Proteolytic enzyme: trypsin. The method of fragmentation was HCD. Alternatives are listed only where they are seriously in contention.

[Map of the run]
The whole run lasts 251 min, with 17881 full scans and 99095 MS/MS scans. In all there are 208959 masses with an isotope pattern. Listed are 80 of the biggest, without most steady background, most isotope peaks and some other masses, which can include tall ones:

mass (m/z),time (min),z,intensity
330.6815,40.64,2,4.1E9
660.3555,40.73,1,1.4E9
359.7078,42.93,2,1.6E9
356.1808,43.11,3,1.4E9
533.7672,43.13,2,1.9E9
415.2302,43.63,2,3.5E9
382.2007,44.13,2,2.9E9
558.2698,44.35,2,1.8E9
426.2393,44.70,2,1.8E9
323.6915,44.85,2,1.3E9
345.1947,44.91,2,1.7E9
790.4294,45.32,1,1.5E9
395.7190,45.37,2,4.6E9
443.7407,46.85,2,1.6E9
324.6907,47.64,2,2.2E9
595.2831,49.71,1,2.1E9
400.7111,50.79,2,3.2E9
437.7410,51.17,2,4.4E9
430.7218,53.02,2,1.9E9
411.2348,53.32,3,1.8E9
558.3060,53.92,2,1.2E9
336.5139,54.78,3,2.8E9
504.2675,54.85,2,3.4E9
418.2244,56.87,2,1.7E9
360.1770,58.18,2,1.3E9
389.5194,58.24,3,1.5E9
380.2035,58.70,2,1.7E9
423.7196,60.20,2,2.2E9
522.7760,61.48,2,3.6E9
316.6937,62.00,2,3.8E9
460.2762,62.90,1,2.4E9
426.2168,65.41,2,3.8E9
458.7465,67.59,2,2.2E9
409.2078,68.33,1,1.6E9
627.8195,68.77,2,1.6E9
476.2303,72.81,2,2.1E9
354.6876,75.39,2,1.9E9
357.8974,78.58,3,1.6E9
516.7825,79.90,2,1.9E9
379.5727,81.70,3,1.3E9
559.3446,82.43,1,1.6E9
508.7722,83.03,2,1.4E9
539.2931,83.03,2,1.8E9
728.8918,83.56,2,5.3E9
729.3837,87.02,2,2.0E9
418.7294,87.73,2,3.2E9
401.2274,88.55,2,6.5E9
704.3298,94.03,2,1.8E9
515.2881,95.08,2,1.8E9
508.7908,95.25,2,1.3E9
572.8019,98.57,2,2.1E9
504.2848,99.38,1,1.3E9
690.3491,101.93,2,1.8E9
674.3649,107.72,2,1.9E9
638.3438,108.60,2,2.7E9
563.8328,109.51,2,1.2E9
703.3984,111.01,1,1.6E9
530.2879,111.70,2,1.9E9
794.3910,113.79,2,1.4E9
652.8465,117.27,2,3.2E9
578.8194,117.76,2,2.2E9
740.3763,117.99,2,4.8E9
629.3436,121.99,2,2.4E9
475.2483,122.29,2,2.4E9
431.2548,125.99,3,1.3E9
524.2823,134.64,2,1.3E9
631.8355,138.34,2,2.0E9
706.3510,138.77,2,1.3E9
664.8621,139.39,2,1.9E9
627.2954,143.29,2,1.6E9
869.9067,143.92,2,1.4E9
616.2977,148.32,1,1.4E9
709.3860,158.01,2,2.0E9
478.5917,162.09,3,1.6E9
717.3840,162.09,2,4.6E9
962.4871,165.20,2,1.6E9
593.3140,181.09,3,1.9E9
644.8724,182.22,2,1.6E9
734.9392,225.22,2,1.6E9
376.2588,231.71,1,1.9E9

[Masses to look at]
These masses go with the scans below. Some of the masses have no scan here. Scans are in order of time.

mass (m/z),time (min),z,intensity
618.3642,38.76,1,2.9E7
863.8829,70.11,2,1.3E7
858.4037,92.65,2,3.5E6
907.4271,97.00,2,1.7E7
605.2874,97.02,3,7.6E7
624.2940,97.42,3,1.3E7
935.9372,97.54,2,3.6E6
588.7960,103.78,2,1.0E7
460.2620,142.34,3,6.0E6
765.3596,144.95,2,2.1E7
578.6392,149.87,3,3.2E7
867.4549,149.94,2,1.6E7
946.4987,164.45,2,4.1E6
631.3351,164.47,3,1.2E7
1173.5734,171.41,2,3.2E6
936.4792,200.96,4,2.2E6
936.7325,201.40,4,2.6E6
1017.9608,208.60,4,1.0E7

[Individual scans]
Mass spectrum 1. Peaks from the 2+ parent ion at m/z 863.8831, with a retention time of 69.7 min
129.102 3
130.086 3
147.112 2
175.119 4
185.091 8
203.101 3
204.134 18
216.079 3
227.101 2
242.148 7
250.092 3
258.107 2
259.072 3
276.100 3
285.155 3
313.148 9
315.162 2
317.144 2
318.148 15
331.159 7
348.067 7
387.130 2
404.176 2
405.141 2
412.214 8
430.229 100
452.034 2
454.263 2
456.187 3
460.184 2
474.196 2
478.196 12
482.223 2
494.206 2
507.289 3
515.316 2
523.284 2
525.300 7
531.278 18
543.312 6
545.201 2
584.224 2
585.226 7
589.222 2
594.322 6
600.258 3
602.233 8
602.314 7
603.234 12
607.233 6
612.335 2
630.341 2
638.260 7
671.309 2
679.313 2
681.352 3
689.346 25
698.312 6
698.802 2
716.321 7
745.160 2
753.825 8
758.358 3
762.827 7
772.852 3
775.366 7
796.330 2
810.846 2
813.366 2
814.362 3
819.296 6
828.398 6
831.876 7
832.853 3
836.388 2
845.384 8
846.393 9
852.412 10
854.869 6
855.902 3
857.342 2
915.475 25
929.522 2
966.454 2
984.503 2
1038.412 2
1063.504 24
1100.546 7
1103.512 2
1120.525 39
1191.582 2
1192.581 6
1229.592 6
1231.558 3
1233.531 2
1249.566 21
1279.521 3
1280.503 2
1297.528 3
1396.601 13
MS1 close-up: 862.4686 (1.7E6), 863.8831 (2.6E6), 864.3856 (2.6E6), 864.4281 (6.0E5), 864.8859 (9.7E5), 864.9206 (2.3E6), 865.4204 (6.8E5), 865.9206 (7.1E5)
Peak annotations: y1 at 147.112 | y2 at 204.134 | y4 at 430.229 | y5 at 531.278 | y6 at 602.314 | y7 at 689.346 | y8 at 852.412 | y9 at 966.454 | y10 at 1063.504 | y11 at 1120.525 | y12 at 1249.566 | y13 at 1396.601 | y13^2 at 698.802 | y14^2 at 762.827 | y15^2 at 813.366 | b2 at 203.101 | b3 at 331.159 | b4 at 478.196 | b5 at 607.233 | b9 at 1038.412 | b12 at 1297.528 | y1-H2O at 129.102 | y1-NH3 at 130.086 | y3-H2O at 315.162 | y4-H2O at 412.214 | y11-NH3 at 1103.512 | y12-H2O at 1231.558 | y14-H2O^2 at 753.825 | b2-H2O at 185.091 | b3-H2O at 313.148 | b4-H2O at 460.184 | b5-H2O at 589.222 | b6-CH4SO at 600.258 | b8-H2O at 857.342 | b12-CH4SO at 1233.531 | b12-H2O at 1279.521 | b12-NH3 at 1280.503 | precursor-H2O^2 at 854.869 | internal-PE at 227.101 | internal-QM(ox) at 276.100 | internal-QM(ox)E-H2O at 387.130 | internal-QM(ox)E at 405.141
Proposed peptide: TTQM(ox)EGPNYSATPEGK (confidence 99%)

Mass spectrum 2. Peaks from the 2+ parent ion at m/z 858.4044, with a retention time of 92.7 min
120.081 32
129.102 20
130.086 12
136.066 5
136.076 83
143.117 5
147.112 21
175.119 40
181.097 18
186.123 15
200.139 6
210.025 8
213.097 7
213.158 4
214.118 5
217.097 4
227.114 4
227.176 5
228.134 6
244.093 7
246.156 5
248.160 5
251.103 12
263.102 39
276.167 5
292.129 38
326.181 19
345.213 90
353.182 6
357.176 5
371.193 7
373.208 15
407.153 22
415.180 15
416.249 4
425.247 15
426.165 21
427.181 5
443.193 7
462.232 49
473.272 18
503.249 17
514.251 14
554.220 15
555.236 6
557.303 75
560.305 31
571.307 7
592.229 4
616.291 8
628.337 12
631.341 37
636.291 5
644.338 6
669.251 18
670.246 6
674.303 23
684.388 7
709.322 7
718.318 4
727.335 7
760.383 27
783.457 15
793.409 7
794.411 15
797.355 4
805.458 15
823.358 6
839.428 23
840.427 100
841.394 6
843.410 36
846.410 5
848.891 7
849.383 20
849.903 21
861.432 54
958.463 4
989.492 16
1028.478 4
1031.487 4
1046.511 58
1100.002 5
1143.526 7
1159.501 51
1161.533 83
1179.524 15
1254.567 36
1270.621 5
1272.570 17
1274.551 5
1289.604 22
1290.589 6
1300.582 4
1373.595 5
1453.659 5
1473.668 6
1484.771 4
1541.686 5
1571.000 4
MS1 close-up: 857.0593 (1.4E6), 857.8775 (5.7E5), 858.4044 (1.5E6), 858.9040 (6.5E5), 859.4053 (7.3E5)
Peak annotations: y1 at 175.119 | y4 at 462.232 | y11 at 1159.501 | y13 at 1373.595 | b5 at 557.303 | b6 at 628.337 | b12 at 1254.567 | b15 at 1541.686 | b2-NH3 at 227.114 | b3-NH3 at 326.181 | b4-NH3 at 425.247 | b10-H2O at 958.463 | internal-DAG at 244.093 | internal-AGY at 292.129 | internal-DAGY at 407.153 | Y immonium at 136.076
Proposed peptide: SRVVDAGYAGYDSAER (confidence 85%)

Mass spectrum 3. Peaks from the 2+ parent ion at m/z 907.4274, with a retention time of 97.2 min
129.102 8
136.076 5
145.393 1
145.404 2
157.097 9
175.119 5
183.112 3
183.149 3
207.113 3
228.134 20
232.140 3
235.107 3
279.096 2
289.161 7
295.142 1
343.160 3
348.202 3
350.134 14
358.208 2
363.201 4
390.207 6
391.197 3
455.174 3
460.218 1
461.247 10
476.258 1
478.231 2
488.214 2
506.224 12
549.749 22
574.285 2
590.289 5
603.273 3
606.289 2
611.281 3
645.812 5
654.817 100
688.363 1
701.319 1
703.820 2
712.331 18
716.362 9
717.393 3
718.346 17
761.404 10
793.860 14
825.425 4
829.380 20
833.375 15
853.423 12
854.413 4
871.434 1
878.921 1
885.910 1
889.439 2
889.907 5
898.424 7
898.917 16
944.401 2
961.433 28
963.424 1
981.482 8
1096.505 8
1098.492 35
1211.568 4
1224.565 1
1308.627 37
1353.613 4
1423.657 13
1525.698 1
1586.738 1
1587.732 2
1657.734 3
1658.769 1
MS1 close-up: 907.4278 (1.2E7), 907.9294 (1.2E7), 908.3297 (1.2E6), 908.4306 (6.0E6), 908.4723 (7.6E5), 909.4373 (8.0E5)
Peak annotations: y1 at 175.119 | y2 at 232.140 | y3 at 289.161 | y4 at 390.207 | y5 at 461.247 | y6 at 590.289 | y7 at 718.346 | y8 at 833.375 | y9 at 961.433 | y10 at 1098.492 | y10^2 at 549.749 | y11 at 1211.568 | y11^2 at 606.289 | y12 at 1308.627 | y12^2 at 654.817 | y13 at 1423.657 | y13^2 at 712.331 | y14^2 at 793.860 | y15^2 at 829.380 | y16^2 at 878.921 | b2 at 157.097 | b3 at 228.134 | b4 at 391.197 | b5 at 506.224 | b6 at 603.273 | b7 at 716.362 | b8 at 853.423 | b9 at 981.482 | b10 at 1096.505 | b11 at 1224.565 | b12 at 1353.613 | b14 at 1525.698 | y7-NH3 at 701.319 | y9-NH3 at 944.401 | y12-H2O^2 at 645.812 | b5-H2O at 488.214 | b13-H2O^2 at 703.820 | a2 at 129.102 | a4 at 363.201 | a5 at 478.231 | a7 at 688.363 | a8 at 825.425 | precursor-H2O^2 at 898.424 | precursor-NH3^2 at 898.917 | internal-AY-CO at 207.113 | internal-AY at 235.107 | internal-YD at 279.096 | internal-PIH at 348.202 | internal-AYD at 350.134 | internal-PIHQ at 476.258 | Y immonium at 136.076
Proposed peptide: GVAYDPIHQDQEATGGR (confidence 99%)

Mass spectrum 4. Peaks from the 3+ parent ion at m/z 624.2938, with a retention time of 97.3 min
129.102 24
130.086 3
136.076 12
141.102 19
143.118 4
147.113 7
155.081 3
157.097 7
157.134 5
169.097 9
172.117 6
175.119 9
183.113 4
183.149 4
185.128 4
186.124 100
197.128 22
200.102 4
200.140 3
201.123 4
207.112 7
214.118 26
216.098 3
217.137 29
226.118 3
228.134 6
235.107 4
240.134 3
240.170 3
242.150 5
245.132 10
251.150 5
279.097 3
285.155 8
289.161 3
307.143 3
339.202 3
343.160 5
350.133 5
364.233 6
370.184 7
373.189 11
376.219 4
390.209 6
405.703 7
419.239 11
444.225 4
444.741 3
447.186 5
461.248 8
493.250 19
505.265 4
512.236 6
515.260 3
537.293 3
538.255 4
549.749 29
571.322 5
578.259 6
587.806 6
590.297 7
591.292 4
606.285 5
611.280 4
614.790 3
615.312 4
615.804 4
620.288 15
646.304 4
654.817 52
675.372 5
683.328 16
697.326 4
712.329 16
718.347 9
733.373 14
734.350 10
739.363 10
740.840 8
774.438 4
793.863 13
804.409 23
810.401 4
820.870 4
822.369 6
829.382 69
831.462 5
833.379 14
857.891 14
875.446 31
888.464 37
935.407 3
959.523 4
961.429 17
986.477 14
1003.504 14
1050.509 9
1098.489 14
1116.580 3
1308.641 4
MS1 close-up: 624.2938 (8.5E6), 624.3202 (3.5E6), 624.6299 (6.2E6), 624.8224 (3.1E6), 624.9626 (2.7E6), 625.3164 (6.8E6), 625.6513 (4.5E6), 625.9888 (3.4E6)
Against scan 3, the neutral mass is about 57.02 Da heavier. Recurring here: scan 3's y9, y10, y10^2, y11^2, y12^2, y13^2, y14^2 and y15^2. Shifted by that mass: scan 3's b2 to 214.118, b3 to 285.155.
Peak annotations: y1 at 175.119 | y3 at 289.161 | y4 at 390.209 | y5 at 461.248 | y7 at 718.347 | y8 at 833.379 | y9 at 961.429 | y10 at 1098.489 | y10^2 at 549.749 | y11^2 at 606.285 | y12^2 at 654.817 | y13^2 at 712.329 | y14^2 at 793.863 | y15^2 at 829.382 | b2 at 214.118 | b3 at 285.155 | y5-NH3 at 444.225 | y12-NH3^2 at 646.304 | y15-NH3^2 at 820.870 | a2 at 186.124 | internal-AY-CO at 207.112 | internal-TGG at 216.098 | internal-AY at 235.107 | internal-IH at 251.150 | internal-YD at 279.097 | internal-AYD at 350.133 | internal-AYDP at 447.186 | internal-PIHQD at 591.292 | Y immonium at 136.076
Proposed peptide: (cam)-GVAYDPIHQDQEATGGR (confidence 60%)

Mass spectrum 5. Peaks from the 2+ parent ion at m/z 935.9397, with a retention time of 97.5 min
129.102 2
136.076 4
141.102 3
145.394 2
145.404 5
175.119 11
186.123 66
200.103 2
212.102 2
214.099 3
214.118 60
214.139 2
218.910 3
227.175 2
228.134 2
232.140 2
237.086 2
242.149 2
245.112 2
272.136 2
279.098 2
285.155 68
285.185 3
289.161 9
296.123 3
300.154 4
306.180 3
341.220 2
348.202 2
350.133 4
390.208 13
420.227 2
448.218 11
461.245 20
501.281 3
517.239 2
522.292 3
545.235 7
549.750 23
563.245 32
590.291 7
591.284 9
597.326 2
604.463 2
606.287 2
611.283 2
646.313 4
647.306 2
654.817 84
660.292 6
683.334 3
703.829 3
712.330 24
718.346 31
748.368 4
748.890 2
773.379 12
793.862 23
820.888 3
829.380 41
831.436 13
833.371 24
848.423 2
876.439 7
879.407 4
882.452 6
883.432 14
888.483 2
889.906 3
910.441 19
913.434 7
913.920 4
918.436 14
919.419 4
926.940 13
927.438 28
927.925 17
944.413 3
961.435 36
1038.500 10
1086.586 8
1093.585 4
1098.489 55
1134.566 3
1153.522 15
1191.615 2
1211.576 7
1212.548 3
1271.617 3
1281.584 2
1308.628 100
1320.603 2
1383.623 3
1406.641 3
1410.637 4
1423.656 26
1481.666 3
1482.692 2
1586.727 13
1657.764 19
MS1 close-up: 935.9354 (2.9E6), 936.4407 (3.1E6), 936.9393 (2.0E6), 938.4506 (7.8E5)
Against scan 3, this peptide measures about 57.02 Da heavier. Shared peaks include scan 3's y11, y11^2, y12, y12^2, y13, y13^2, y14^2 and y15^2. Moved by the same mass: scan 3's b2 to 214.118, b3 to 285.155, b4 to 448.218, b5 to 563.245, b6 to 660.292.
Peak annotations: y1 at 175.119 | y2 at 232.140 | y3 at 289.161 | y4 at 390.208 | y5 at 461.245 | y6 at 590.291 | y7 at 718.346 | y8 at 833.371 | y9 at 961.435 | y10 at 1098.489 | y10^2 at 549.750 | y11 at 1211.576 | y11^2 at 606.287 | y12 at 1308.628 | y12^2 at 654.817 | y13 at 1423.656 | y13^2 at 712.330 | y14 at 1586.727 | y14^2 at 793.862 | y15 at 1657.764 | y15^2 at 829.380 | b2 at 214.118 | b3 at 285.155 | b4 at 448.218 | b5 at 563.245 | b6 at 660.292 | b7 at 773.379 | b8 at 910.441 | b9 at 1038.500 | b10 at 1153.522 | b11 at 1281.584 | b12 at 1410.637 | b13 at 1481.666 | y3-NH3 at 272.136 | y9-NH3 at 944.413 | y13-NH3 at 1406.641 | b5-H2O at 545.235 | a2 at 186.123 | a4 at 420.227 | a8 at 882.452 | precursor-H2O^2 at 926.940 | internal-YD at 279.098 | internal-PIH at 348.202 | internal-AYD at 350.133 | internal-PIHQD at 591.284 | Y immonium at 136.076 | precursor-H2O^2 isotope at 927.438
Proposed peptide: (cam)-GVAYDPIHQDQEATGGR (confidence 70%)

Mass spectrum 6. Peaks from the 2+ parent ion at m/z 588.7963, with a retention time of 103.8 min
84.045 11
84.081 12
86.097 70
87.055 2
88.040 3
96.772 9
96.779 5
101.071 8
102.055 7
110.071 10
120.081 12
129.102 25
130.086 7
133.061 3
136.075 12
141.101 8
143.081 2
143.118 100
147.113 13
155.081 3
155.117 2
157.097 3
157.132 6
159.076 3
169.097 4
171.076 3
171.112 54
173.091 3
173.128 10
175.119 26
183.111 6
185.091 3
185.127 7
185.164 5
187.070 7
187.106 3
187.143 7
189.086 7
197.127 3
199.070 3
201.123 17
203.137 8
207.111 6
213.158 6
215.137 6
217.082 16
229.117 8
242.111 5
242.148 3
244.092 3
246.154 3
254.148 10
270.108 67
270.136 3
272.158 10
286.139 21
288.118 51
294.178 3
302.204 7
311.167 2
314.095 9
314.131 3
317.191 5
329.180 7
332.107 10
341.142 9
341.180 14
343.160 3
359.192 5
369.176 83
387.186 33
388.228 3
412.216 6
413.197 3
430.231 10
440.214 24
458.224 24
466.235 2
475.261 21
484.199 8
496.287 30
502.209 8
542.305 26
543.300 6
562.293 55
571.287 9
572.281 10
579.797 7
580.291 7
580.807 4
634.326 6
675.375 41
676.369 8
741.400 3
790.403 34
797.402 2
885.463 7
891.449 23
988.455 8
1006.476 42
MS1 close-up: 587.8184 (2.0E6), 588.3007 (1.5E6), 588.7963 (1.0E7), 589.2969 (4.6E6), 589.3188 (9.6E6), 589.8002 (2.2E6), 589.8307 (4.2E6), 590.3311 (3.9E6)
Peak annotations: y1 at 175.119 | y2 at 246.154 | y3 at 317.191 | y4 at 388.228 | y5 at 475.261 | y6 at 562.293 | y7 at 675.375 | y8 at 790.403 | y9 at 891.449 | y10 at 1006.476 | b2 at 171.112 | b3 at 286.139 | b4 at 387.186 | b5 at 502.209 | b4-H2O at 369.176 | b5-H2O at 484.199 | a2 at 143.118 | a4 at 359.192 | internal-AA at 143.081 | internal-SA at 159.076 | internal-LS-CO at 173.128 | internal-LS-H2O at 183.111 | internal-DT-CO at 189.086 | internal-DT-H2O at 199.070 | internal-LS at 201.123 | internal-DT at 217.082 | internal-ID at 229.117 | internal-DTD-H2O at 314.095 | internal-DTD at 332.107 | L/I immonium at 86.097 | D immonium at 88.040
Proposed peptide: GIDTDLSSAAAR (confidence 99%)

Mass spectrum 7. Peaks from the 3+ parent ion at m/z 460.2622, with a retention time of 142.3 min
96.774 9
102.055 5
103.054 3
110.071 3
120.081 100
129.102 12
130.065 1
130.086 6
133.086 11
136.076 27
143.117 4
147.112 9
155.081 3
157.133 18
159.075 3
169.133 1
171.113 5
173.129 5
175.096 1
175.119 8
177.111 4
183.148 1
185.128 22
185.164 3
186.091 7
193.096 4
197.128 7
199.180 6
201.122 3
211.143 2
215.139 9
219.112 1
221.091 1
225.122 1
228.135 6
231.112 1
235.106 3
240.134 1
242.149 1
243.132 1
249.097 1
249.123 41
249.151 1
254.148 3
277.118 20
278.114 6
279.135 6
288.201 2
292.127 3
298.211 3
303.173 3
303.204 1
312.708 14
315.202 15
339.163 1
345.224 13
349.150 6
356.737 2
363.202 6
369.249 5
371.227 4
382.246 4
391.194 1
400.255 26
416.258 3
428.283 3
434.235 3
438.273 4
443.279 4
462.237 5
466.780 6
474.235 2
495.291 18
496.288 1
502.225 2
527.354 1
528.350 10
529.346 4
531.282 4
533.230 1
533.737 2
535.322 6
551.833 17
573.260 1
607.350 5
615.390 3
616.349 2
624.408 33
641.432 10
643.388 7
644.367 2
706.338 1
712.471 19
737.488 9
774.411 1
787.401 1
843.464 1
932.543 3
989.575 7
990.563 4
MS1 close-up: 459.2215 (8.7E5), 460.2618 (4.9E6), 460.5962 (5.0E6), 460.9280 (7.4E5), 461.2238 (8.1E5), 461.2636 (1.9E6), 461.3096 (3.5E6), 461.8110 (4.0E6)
Peak annotations: y1 at 147.112 | y3 at 303.204 | y4 at 400.255 | y5 at 528.350 | y6 at 641.432 | y7 at 712.471 | y7^2 at 356.737 | y8^2 at 438.273 | y9^2 at 466.780 | y10 at 989.575 | y10^2 at 495.291 | y11^2 at 551.833 | y12^2 at 616.349 | b2 at 277.118 | y1-H2O at 129.102 | y1-NH3 at 130.086 | y4-H2O at 382.246 | y6-NH3 at 624.408 | y6-NH3^2 at 312.708 | y12-H2O^2 at 607.350 | a2 at 249.123 | internal-LG-CO at 143.117 | internal-PG at 155.081 | internal-AL-CO at 157.133 | internal-LG at 171.113 | internal-AL at 185.128 | internal-GY-CO at 193.096 | internal-EL-CO at 215.139 | internal-GY at 221.091 | internal-EL-H2O at 225.122 | internal-LGG at 228.135 | internal-YA at 235.106 | internal-EL at 243.132 | internal-PGV at 254.148 | internal-GGY at 278.114 | internal-GYA at 292.127 | internal-GGYA at 349.150 | internal-LGGY at 391.194 | E immonium at 102.055 | F immonium at 120.081 | Y immonium at 136.076
Proposed peptide: FELGGYALKPGVK (confidence 75%)

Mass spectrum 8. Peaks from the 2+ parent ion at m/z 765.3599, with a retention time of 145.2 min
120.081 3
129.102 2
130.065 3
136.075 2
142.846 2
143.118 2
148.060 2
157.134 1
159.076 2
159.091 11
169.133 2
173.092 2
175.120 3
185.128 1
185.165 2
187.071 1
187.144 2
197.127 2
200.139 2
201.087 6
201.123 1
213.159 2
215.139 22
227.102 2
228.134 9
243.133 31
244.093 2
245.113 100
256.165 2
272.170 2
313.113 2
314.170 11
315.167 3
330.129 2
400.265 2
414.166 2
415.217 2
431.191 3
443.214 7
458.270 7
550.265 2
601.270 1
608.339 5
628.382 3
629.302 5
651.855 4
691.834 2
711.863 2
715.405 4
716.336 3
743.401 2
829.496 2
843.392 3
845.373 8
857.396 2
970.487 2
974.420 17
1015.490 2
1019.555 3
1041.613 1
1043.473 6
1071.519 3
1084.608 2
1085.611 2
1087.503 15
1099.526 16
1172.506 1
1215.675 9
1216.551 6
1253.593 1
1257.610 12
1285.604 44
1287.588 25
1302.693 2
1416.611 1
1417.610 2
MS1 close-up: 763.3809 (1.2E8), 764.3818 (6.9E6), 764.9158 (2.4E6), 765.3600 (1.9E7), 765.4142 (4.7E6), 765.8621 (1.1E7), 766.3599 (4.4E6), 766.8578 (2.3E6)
Peak annotations: y1 at 148.060 | y2 at 245.113 | y3 at 431.191 | y5 at 716.336 | y6 at 845.373 | y7 at 974.420 | y8 at 1087.503 | y9 at 1216.551 | y10 at 1287.588 | b2 at 243.133 | b3 at 314.170 | b4 at 443.214 | b8 at 970.487 | b9 at 1099.526 | b9^2 at 550.265 | b10 at 1285.604 | b11^2 at 691.834 | y2-H2O at 227.102 | a2 at 215.139 | a4 at 415.217 | a10 at 1257.610 | internal-EA-CO at 173.092 | internal-EA at 201.087 | internal-EAE at 330.129 | internal-EREW at 601.270 | W immonium at 159.091
Proposed peptide: LEAELEEREWPE (confidence 99%)

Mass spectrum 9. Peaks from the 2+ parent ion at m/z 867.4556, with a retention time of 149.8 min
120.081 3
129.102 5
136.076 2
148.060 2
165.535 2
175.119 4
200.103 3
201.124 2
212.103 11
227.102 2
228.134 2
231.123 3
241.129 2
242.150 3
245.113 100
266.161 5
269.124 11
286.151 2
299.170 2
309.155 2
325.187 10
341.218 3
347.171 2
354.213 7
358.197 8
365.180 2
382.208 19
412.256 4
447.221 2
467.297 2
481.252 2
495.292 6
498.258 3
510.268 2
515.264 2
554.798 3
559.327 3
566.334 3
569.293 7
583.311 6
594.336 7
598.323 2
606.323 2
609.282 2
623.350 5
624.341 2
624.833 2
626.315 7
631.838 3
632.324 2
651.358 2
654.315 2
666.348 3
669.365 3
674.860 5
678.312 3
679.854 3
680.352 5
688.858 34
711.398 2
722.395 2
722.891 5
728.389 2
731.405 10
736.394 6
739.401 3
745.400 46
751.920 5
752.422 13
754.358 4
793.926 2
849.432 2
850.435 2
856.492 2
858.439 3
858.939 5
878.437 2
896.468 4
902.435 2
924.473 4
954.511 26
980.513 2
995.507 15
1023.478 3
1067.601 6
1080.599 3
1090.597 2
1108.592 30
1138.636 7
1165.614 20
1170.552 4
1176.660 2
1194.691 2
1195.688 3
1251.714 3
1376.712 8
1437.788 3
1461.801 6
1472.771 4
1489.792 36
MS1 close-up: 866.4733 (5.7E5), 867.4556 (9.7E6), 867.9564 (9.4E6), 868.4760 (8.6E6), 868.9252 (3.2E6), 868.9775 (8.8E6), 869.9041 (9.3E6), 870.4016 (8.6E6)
Peak annotations: y1 at 148.060 | y2 at 245.113 | y3 at 358.197 | y5 at 569.293 | y6 at 626.315 | y7 at 739.401 | b2 at 266.161 | b4 at 481.252 | b5 at 594.336 | b8 at 924.473 | b9 at 995.507 | b9^2 at 498.258 | b10 at 1108.592 | b10^2 at 554.798 | b11 at 1165.614 | b11^2 at 583.311 | b12^2 at 631.838 | b13 at 1376.712 | b13^2 at 688.858 | b14 at 1489.792 | b14^2 at 745.400 | b15^2 at 793.926 | y2-H2O at 227.102 | y6-NH3 at 609.282 | b7-H2O at 849.432 | b13-H2O^2 at 679.854 | b14-NH3 at 1472.771 | b14-H2O^2 at 736.394 | a10 at 1080.599 | a14 at 1461.801 | precursor-NH3^2 at 858.939 | internal-PN at 212.103 | internal-NL at 228.134 | internal-QI at 242.150 | internal-GPN at 269.124 | internal-GALG at 299.170 | internal-PNL at 325.187 | internal-LGPN at 382.208 | internal-QIC(cam)L at 515.264 | b13-H2O^2 isotope at 680.352
Proposed peptide: KHSQIC(cam)LGALGPNLPE (confidence 99%)

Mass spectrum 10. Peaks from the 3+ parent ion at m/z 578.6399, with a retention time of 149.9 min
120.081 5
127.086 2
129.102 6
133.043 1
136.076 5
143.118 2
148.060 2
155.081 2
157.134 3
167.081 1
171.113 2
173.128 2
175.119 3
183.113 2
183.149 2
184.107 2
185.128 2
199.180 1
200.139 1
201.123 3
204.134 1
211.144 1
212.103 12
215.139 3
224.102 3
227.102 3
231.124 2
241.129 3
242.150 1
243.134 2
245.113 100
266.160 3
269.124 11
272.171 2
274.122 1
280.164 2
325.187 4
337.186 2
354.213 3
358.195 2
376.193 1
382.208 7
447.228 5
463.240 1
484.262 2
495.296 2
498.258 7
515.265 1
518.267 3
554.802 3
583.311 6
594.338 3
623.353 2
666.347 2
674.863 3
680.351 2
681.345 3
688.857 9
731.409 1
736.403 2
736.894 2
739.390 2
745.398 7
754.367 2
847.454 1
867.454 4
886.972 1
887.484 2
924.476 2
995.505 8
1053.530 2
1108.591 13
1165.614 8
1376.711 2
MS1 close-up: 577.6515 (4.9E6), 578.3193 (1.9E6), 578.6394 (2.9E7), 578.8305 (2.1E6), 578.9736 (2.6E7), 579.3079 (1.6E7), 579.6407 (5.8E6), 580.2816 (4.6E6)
Same neutral mass as scan 9, at another charge and at about the same time. The peaks in common include scan 9's b11^2, b13, b13^2, b14^2, y1, y2, y3 and y7.
Peak annotations: y1 at 148.060 | y2 at 245.113 | y3 at 358.195 | y7 at 739.390 | b2 at 266.160 | b4^2 at 241.129 | b5 at 594.338 | b6 at 754.367 | b7 at 867.454 | b8 at 924.476 | b9 at 995.505 | b9^2 at 498.258 | b10 at 1108.591 | b10^2 at 554.802 | b11 at 1165.614 | b11^2 at 583.311 | b13 at 1376.711 | b13^2 at 688.857 | b14^2 at 745.398 | y2-H2O at 227.102 | b4-H2O at 463.240 | b13-NH3^2 at 680.351 | b14-H2O^2 at 736.403 | b14-NH3^2 at 736.894 | internal-GP-CO at 127.086 | internal-LG-CO at 143.118 | internal-GP at 155.081 | internal-AL-CO at 157.134 | internal-LG at 171.113 | internal-LP-CO at 183.149 | internal-PN-CO at 184.107 | internal-AL at 185.128 | internal-LP at 211.144 | internal-PN at 212.103 | internal-QI at 242.150 | internal-GPN at 269.124 | internal-IC(cam) at 274.122 | internal-PNL at 325.187 | internal-LGPN at 382.208 | internal-QIC(cam)L at 515.265 | C(cam) immonium at 133.043
Proposed peptide: KHSQIC(cam)LGALGPNLPE (confidence 99%)

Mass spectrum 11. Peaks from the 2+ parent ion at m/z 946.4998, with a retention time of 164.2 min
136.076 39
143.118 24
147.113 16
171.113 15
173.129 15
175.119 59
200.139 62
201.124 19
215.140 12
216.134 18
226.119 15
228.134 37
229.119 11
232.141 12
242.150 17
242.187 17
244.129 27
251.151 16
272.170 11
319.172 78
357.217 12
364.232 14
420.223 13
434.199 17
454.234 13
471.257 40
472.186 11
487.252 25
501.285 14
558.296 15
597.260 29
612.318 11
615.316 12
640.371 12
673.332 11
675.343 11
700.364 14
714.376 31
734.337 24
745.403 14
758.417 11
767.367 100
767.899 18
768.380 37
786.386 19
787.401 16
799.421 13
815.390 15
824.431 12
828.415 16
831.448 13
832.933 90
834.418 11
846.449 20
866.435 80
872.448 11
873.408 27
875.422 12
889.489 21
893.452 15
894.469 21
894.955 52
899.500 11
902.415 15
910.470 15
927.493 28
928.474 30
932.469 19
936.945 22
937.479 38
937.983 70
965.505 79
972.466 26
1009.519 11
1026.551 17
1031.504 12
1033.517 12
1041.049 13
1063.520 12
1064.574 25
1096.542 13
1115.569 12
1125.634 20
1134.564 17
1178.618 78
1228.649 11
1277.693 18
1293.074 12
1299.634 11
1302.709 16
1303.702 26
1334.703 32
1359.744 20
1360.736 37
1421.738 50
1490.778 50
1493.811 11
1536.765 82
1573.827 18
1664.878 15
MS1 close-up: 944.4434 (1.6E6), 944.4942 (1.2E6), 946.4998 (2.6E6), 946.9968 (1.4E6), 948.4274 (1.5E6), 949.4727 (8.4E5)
Peak annotations: y1 at 175.119 | y3 at 319.172 | y4 at 434.199 | y5 at 597.260 | y7 at 767.367 | y8 at 866.435 | y9 at 965.505 | y10 at 1064.574 | y11 at 1178.618 | y12 at 1277.693 | y13 at 1334.703 | y14 at 1421.738 | y15 at 1536.765 | y16 at 1664.878 | y16^2 at 832.933 | y17^2 at 889.489 | b2 at 228.134 | b4 at 471.257 | b5 at 558.296 | b6 at 615.316 | b7 at 714.376 | b8 at 828.415 | b9 at 927.493 | b10 at 1026.551 | b11 at 1125.634 | b15 at 1573.827 | y16-NH3^2 at 824.431 | b4-NH3 at 454.234 | b9-NH3 at 910.470 | b10-NH3 at 1009.519 | a2 at 200.139 | a9 at 899.500 | precursor-H2O^2 at 937.479 | precursor-NH3^2 at 937.983 | internal-GL-CO at 143.118 | internal-GL at 171.113 | internal-KD-CO at 216.134 | internal-LK at 242.187 | internal-KD at 244.129 | Y immonium at 136.076
Proposed peptide: NLKDSGVNVVVGLYDGSR (confidence 99%)

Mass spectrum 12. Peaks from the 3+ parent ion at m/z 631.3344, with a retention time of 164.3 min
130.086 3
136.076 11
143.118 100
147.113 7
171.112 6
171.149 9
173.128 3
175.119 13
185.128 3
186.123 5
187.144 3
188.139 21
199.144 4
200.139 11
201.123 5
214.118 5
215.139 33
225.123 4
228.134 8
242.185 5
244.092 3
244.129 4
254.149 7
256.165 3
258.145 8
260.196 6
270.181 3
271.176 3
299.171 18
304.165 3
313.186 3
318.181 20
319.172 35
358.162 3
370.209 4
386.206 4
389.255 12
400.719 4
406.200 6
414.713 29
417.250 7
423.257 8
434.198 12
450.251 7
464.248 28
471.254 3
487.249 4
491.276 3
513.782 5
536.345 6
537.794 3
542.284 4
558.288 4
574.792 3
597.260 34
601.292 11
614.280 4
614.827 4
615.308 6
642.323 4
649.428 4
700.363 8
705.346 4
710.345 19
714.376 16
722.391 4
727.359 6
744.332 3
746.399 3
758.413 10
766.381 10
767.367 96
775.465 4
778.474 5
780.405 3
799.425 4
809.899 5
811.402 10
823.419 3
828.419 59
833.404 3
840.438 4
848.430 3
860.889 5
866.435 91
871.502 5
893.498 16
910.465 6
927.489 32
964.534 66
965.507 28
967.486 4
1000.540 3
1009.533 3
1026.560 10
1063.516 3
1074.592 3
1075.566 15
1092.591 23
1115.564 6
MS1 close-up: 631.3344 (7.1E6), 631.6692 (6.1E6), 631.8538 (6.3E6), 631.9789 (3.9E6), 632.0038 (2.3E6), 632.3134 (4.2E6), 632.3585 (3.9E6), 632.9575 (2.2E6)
The same neutral mass as scan 11, in a different charge state and at about the same time. The peaks in common include that scan's b10, y1, y3, y4, y5, y7, y8 and y9.
Peak annotations: y1 at 175.119 | y3 at 319.172 | y4 at 434.198 | y5 at 597.260 | y6 at 710.345 | y7 at 767.367 | y8 at 866.435 | y9 at 965.507 | b2 at 228.134 | b4 at 471.254 | b5 at 558.288 | b6 at 615.308 | b7 at 714.376 | b8 at 828.419 | b8^2 at 414.713 | b9 at 927.489 | b9^2 at 464.248 | b10 at 1026.560 | b10^2 at 513.782 | y8-H2O at 848.430 | b8-NH3^2 at 406.200 | b9-NH3 at 910.465 | b10-NH3 at 1009.533 | a2 at 200.139 | internal-GL-CO at 143.118 | internal-GL at 171.112 | internal-VV-CO at 171.149 | internal-VN-CO at 186.123 | internal-VV at 199.144 | internal-VN at 214.118 | internal-LK at 242.185 | internal-KD at 244.129 | internal-VVG at 256.165 | internal-VGL at 270.181 | internal-VNV at 313.186 | internal-GVNV at 370.209 | Y immonium at 136.076
Proposed peptide: NLKDSGVNVVVGLYDGSR (confidence 99%)

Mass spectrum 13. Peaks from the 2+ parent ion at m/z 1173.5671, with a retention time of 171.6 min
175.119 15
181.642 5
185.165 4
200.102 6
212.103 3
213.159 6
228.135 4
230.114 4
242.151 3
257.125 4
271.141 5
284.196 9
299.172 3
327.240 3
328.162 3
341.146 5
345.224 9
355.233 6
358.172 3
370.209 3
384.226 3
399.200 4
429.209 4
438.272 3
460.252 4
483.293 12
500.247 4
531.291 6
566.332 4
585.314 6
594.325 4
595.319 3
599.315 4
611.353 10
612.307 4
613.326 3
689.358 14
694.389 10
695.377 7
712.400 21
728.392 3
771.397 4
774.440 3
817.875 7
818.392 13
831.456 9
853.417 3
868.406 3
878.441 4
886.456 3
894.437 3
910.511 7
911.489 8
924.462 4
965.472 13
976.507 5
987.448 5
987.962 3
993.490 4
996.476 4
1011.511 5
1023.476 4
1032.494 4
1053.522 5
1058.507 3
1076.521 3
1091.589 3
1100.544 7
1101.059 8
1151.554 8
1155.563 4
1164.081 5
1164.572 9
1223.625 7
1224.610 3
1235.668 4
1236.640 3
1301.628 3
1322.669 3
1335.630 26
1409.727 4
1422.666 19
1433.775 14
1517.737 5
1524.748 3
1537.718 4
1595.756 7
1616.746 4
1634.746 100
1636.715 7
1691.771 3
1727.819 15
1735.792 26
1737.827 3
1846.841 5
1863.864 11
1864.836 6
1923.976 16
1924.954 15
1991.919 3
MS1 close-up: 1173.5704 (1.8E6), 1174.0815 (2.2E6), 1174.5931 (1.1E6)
Peak annotations: y1 at 175.119 | y3 at 345.224 | y4 at 460.252 | y5 at 531.291 | y7 at 689.358 | y8 at 818.392 | y9 at 965.472 | y10 at 1151.554 | y12 at 1335.630 | y13 at 1422.666 | y14 at 1537.718 | y15 at 1634.746 | y15^2 at 817.875 | y16 at 1735.792 | y16^2 at 868.406 | y17 at 1863.864 | y18 at 1991.919 | y18^2 at 996.476 | b2 at 213.159 | b3 at 284.196 | b4 at 355.233 | b5 at 483.293 | b6 at 611.353 | b7 at 712.400 | b10 at 1011.511 | y15-H2O at 1616.746 | y17-NH3 at 1846.841 | y18-H2O^2 at 987.448 | y18-NH3^2 at 987.962 | y19-NH3^2 at 1023.476 | y20-H2O^2 at 1058.507 | b6-NH3 at 594.325 | b7-H2O at 694.389 | b7-NH3 at 695.377 | b10-H2O at 993.490 | a2 at 185.165 | a4 at 327.240 | precursor-H2O^2 at 1164.572 | internal-AQ at 200.102 | internal-QT-H2O at 212.103 | internal-QT at 230.114 | internal-QQ at 257.125 | internal-AAQ at 271.141 | internal-AQQ at 328.162 | internal-QQT at 358.172 | internal-LAAQ at 384.226 | internal-AAQQ at 399.200 | internal-AQQT at 429.209
Proposed peptide: VLAAQQTPDSPSWFEGTADAVR (confidence 99%)

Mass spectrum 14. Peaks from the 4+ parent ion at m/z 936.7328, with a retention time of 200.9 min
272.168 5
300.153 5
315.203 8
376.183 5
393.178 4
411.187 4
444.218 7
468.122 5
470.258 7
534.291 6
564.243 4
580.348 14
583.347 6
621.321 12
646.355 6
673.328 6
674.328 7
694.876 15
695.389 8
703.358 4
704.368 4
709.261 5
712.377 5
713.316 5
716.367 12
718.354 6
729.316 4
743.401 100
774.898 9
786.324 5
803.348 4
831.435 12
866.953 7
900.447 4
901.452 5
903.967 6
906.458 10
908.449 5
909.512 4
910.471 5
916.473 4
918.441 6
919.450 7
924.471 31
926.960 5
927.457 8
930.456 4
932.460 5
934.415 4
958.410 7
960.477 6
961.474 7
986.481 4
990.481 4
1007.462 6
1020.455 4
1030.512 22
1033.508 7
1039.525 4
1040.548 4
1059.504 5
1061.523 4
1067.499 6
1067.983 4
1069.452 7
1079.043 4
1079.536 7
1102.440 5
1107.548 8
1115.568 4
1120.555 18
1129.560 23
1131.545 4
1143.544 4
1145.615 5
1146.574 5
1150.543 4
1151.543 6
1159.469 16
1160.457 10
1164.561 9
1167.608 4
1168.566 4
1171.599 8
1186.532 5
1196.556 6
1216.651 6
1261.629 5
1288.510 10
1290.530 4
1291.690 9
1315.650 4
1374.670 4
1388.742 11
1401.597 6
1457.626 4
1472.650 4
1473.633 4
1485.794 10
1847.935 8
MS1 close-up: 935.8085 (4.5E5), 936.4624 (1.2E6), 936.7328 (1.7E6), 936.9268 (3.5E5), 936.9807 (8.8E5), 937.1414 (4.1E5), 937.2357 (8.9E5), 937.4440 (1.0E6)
Peak annotations: y3 at 315.203 | y6 at 580.348 | y9 at 909.512 | y13 at 1291.690 | y13^2 at 646.355 | y14 at 1388.742 | y14^2 at 694.876 | y15 at 1485.794 | y15^2 at 743.401 | b10 at 1167.608 | b12^2 at 718.354 | b13^2 at 774.898 | b14^2 at 831.435 | b15^2 at 866.953 | b16 at 1847.935 | b16^2 at 924.471 | b18^2 at 1030.512 | b19^2 at 1079.043 | b20^2 at 1129.560 | y23-H2O^2 at 1145.615 | b8-H2O at 908.449 | b20-H2O^2 at 1120.555 | internal-IAD at 300.153 | internal-PDPT at 411.187 | b19^2 isotope at 1079.536
Proposed peptide: DSERPEIVLQHMLIADPDPTPPPEGVSLEPPAPKA as its M+1 isotope (confidence 90%)

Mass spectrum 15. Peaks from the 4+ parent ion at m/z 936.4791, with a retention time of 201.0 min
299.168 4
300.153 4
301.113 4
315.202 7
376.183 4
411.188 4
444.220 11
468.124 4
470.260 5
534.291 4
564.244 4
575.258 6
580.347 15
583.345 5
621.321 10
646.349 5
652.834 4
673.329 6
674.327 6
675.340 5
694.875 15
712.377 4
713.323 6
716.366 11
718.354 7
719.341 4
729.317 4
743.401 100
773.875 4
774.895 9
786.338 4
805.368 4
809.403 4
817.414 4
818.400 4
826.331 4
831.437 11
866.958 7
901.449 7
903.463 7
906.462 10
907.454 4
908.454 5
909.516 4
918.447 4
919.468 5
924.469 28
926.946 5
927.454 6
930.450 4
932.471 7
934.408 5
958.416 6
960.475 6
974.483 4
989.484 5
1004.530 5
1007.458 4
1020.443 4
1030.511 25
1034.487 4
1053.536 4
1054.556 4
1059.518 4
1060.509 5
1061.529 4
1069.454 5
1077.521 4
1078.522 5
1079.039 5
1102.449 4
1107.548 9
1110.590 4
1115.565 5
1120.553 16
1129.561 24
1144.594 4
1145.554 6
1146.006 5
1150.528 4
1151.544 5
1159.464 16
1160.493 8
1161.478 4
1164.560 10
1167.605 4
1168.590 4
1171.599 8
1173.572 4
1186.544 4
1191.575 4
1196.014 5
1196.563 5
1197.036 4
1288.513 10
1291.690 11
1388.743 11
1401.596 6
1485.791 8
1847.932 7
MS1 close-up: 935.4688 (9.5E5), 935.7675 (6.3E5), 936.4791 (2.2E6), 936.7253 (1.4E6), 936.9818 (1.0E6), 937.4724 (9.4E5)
Peak annotations: y3 at 315.202 | y6 at 580.347 | y13 at 1291.690 | y13^2 at 646.349 | y14 at 1388.743 | y14^2 at 694.875 | y15 at 1485.791 | y15^2 at 743.401 | b10 at 1167.605 | b11^2 at 652.834 | b12^2 at 718.354 | b13^2 at 774.895 | b14^2 at 831.437 | b15^2 at 866.958 | b16 at 1847.932 | b16^2 at 924.469 | b18^2 at 1030.511 | b19^2 at 1079.039 | b20^2 at 1129.561 | b27^3 at 974.483 | b8-H2O at 908.454 | b20-H2O^2 at 1120.553 | internal-IAD at 300.153 | internal-PDPT at 411.188
Proposed peptide: DSERPEIVLQHMLIADPDPTPPPEGVSLEPPAPKA (confidence 99%)

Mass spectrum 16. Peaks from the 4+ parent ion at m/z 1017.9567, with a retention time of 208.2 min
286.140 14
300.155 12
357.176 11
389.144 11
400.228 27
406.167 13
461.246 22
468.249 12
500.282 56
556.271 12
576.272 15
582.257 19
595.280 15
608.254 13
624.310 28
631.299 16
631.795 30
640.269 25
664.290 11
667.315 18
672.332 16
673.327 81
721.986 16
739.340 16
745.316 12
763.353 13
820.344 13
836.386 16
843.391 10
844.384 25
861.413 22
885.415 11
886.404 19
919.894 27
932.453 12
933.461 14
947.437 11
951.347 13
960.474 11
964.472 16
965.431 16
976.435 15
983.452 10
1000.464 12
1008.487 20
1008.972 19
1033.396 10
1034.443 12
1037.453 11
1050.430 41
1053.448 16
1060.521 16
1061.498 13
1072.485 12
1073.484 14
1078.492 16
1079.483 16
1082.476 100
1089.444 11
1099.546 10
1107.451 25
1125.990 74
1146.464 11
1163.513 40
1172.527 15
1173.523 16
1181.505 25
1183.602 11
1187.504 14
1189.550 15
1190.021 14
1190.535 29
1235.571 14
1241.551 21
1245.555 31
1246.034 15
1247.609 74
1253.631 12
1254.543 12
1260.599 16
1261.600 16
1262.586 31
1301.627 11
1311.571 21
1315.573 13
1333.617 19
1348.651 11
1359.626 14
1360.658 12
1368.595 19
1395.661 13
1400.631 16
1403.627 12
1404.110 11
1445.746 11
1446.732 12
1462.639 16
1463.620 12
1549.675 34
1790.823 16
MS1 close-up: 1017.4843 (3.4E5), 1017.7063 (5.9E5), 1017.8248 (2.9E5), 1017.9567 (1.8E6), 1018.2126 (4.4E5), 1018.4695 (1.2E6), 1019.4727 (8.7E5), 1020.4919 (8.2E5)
Peak annotations: y4 at 500.282 | y6 at 672.332 | y9 at 1053.448 | y15^2 at 820.344 | y17^2 at 919.894 | y18^2 at 976.435 | y20^2 at 1082.476 | y20^3 at 721.986 | y21^2 at 1125.990 | y22^2 at 1190.021 | y23^2 at 1254.543 | y25^2 at 1368.595 | y26^2 at 1404.110 | b11 at 1050.430 | b12 at 1163.513 | b13 at 1262.586 | b14 at 1333.617 | y22-NH3^2 at 1181.505 | y23-NH3^2 at 1246.034 | b11-NH3 at 1033.396 | b13-NH3 at 1245.555 | internal-ALD at 300.155
Proposed peptide: AGGFDANSC(cam)AVLVALDQ(deam)QSPDIAQGVDEADDHEGDPLDR (confidence 60%) or AGGFDANSC(cam)AVLVALDQQSPDIAQGVDEADDHEGDPLDR as its M+1 isotope (confidence 20%) or AGGFDANSC(cam)AVLVALDQQ(deam)SPDIAQGVDEADDHEGDPLDR (confidence 5%)

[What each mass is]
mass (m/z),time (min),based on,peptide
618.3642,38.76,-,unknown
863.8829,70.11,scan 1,TTQM(ox)EGPNYSATPEGK
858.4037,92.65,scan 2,SRVVDAGYAGYDSAER
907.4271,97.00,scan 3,GVAYDPIHQDQEATGGR
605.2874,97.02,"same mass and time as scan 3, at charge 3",GVAYDPIHQDQEATGGR
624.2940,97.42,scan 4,(cam)-GVAYDPIHQDQEATGGR (uncertain)
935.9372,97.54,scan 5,(cam)-GVAYDPIHQDQEATGGR (uncertain)
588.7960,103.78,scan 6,GIDTDLSSAAAR
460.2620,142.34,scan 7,FELGGYALKPGVK (uncertain)
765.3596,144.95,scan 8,LEAELEEREWPE
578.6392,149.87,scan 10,KHSQIC(cam)LGALGPNLPE
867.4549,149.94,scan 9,KHSQIC(cam)LGALGPNLPE
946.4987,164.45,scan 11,NLKDSGVNVVVGLYDGSR
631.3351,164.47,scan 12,NLKDSGVNVVVGLYDGSR
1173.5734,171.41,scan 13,VLAAQQTPDSPSWFEGTADAVR
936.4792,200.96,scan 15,DSERPEIVLQHMLIADPDPTPPPEGVSLEPPAPKA
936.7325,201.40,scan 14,DSERPEIVLQHMLIADPDPTPPPEGVSLEPPAPKA as its M+1 isotope
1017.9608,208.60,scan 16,AGGFDANSC(cam)AVLVALDQ(deam)QSPDIAQGVDEADDHEGDPLDR (modification uncertain)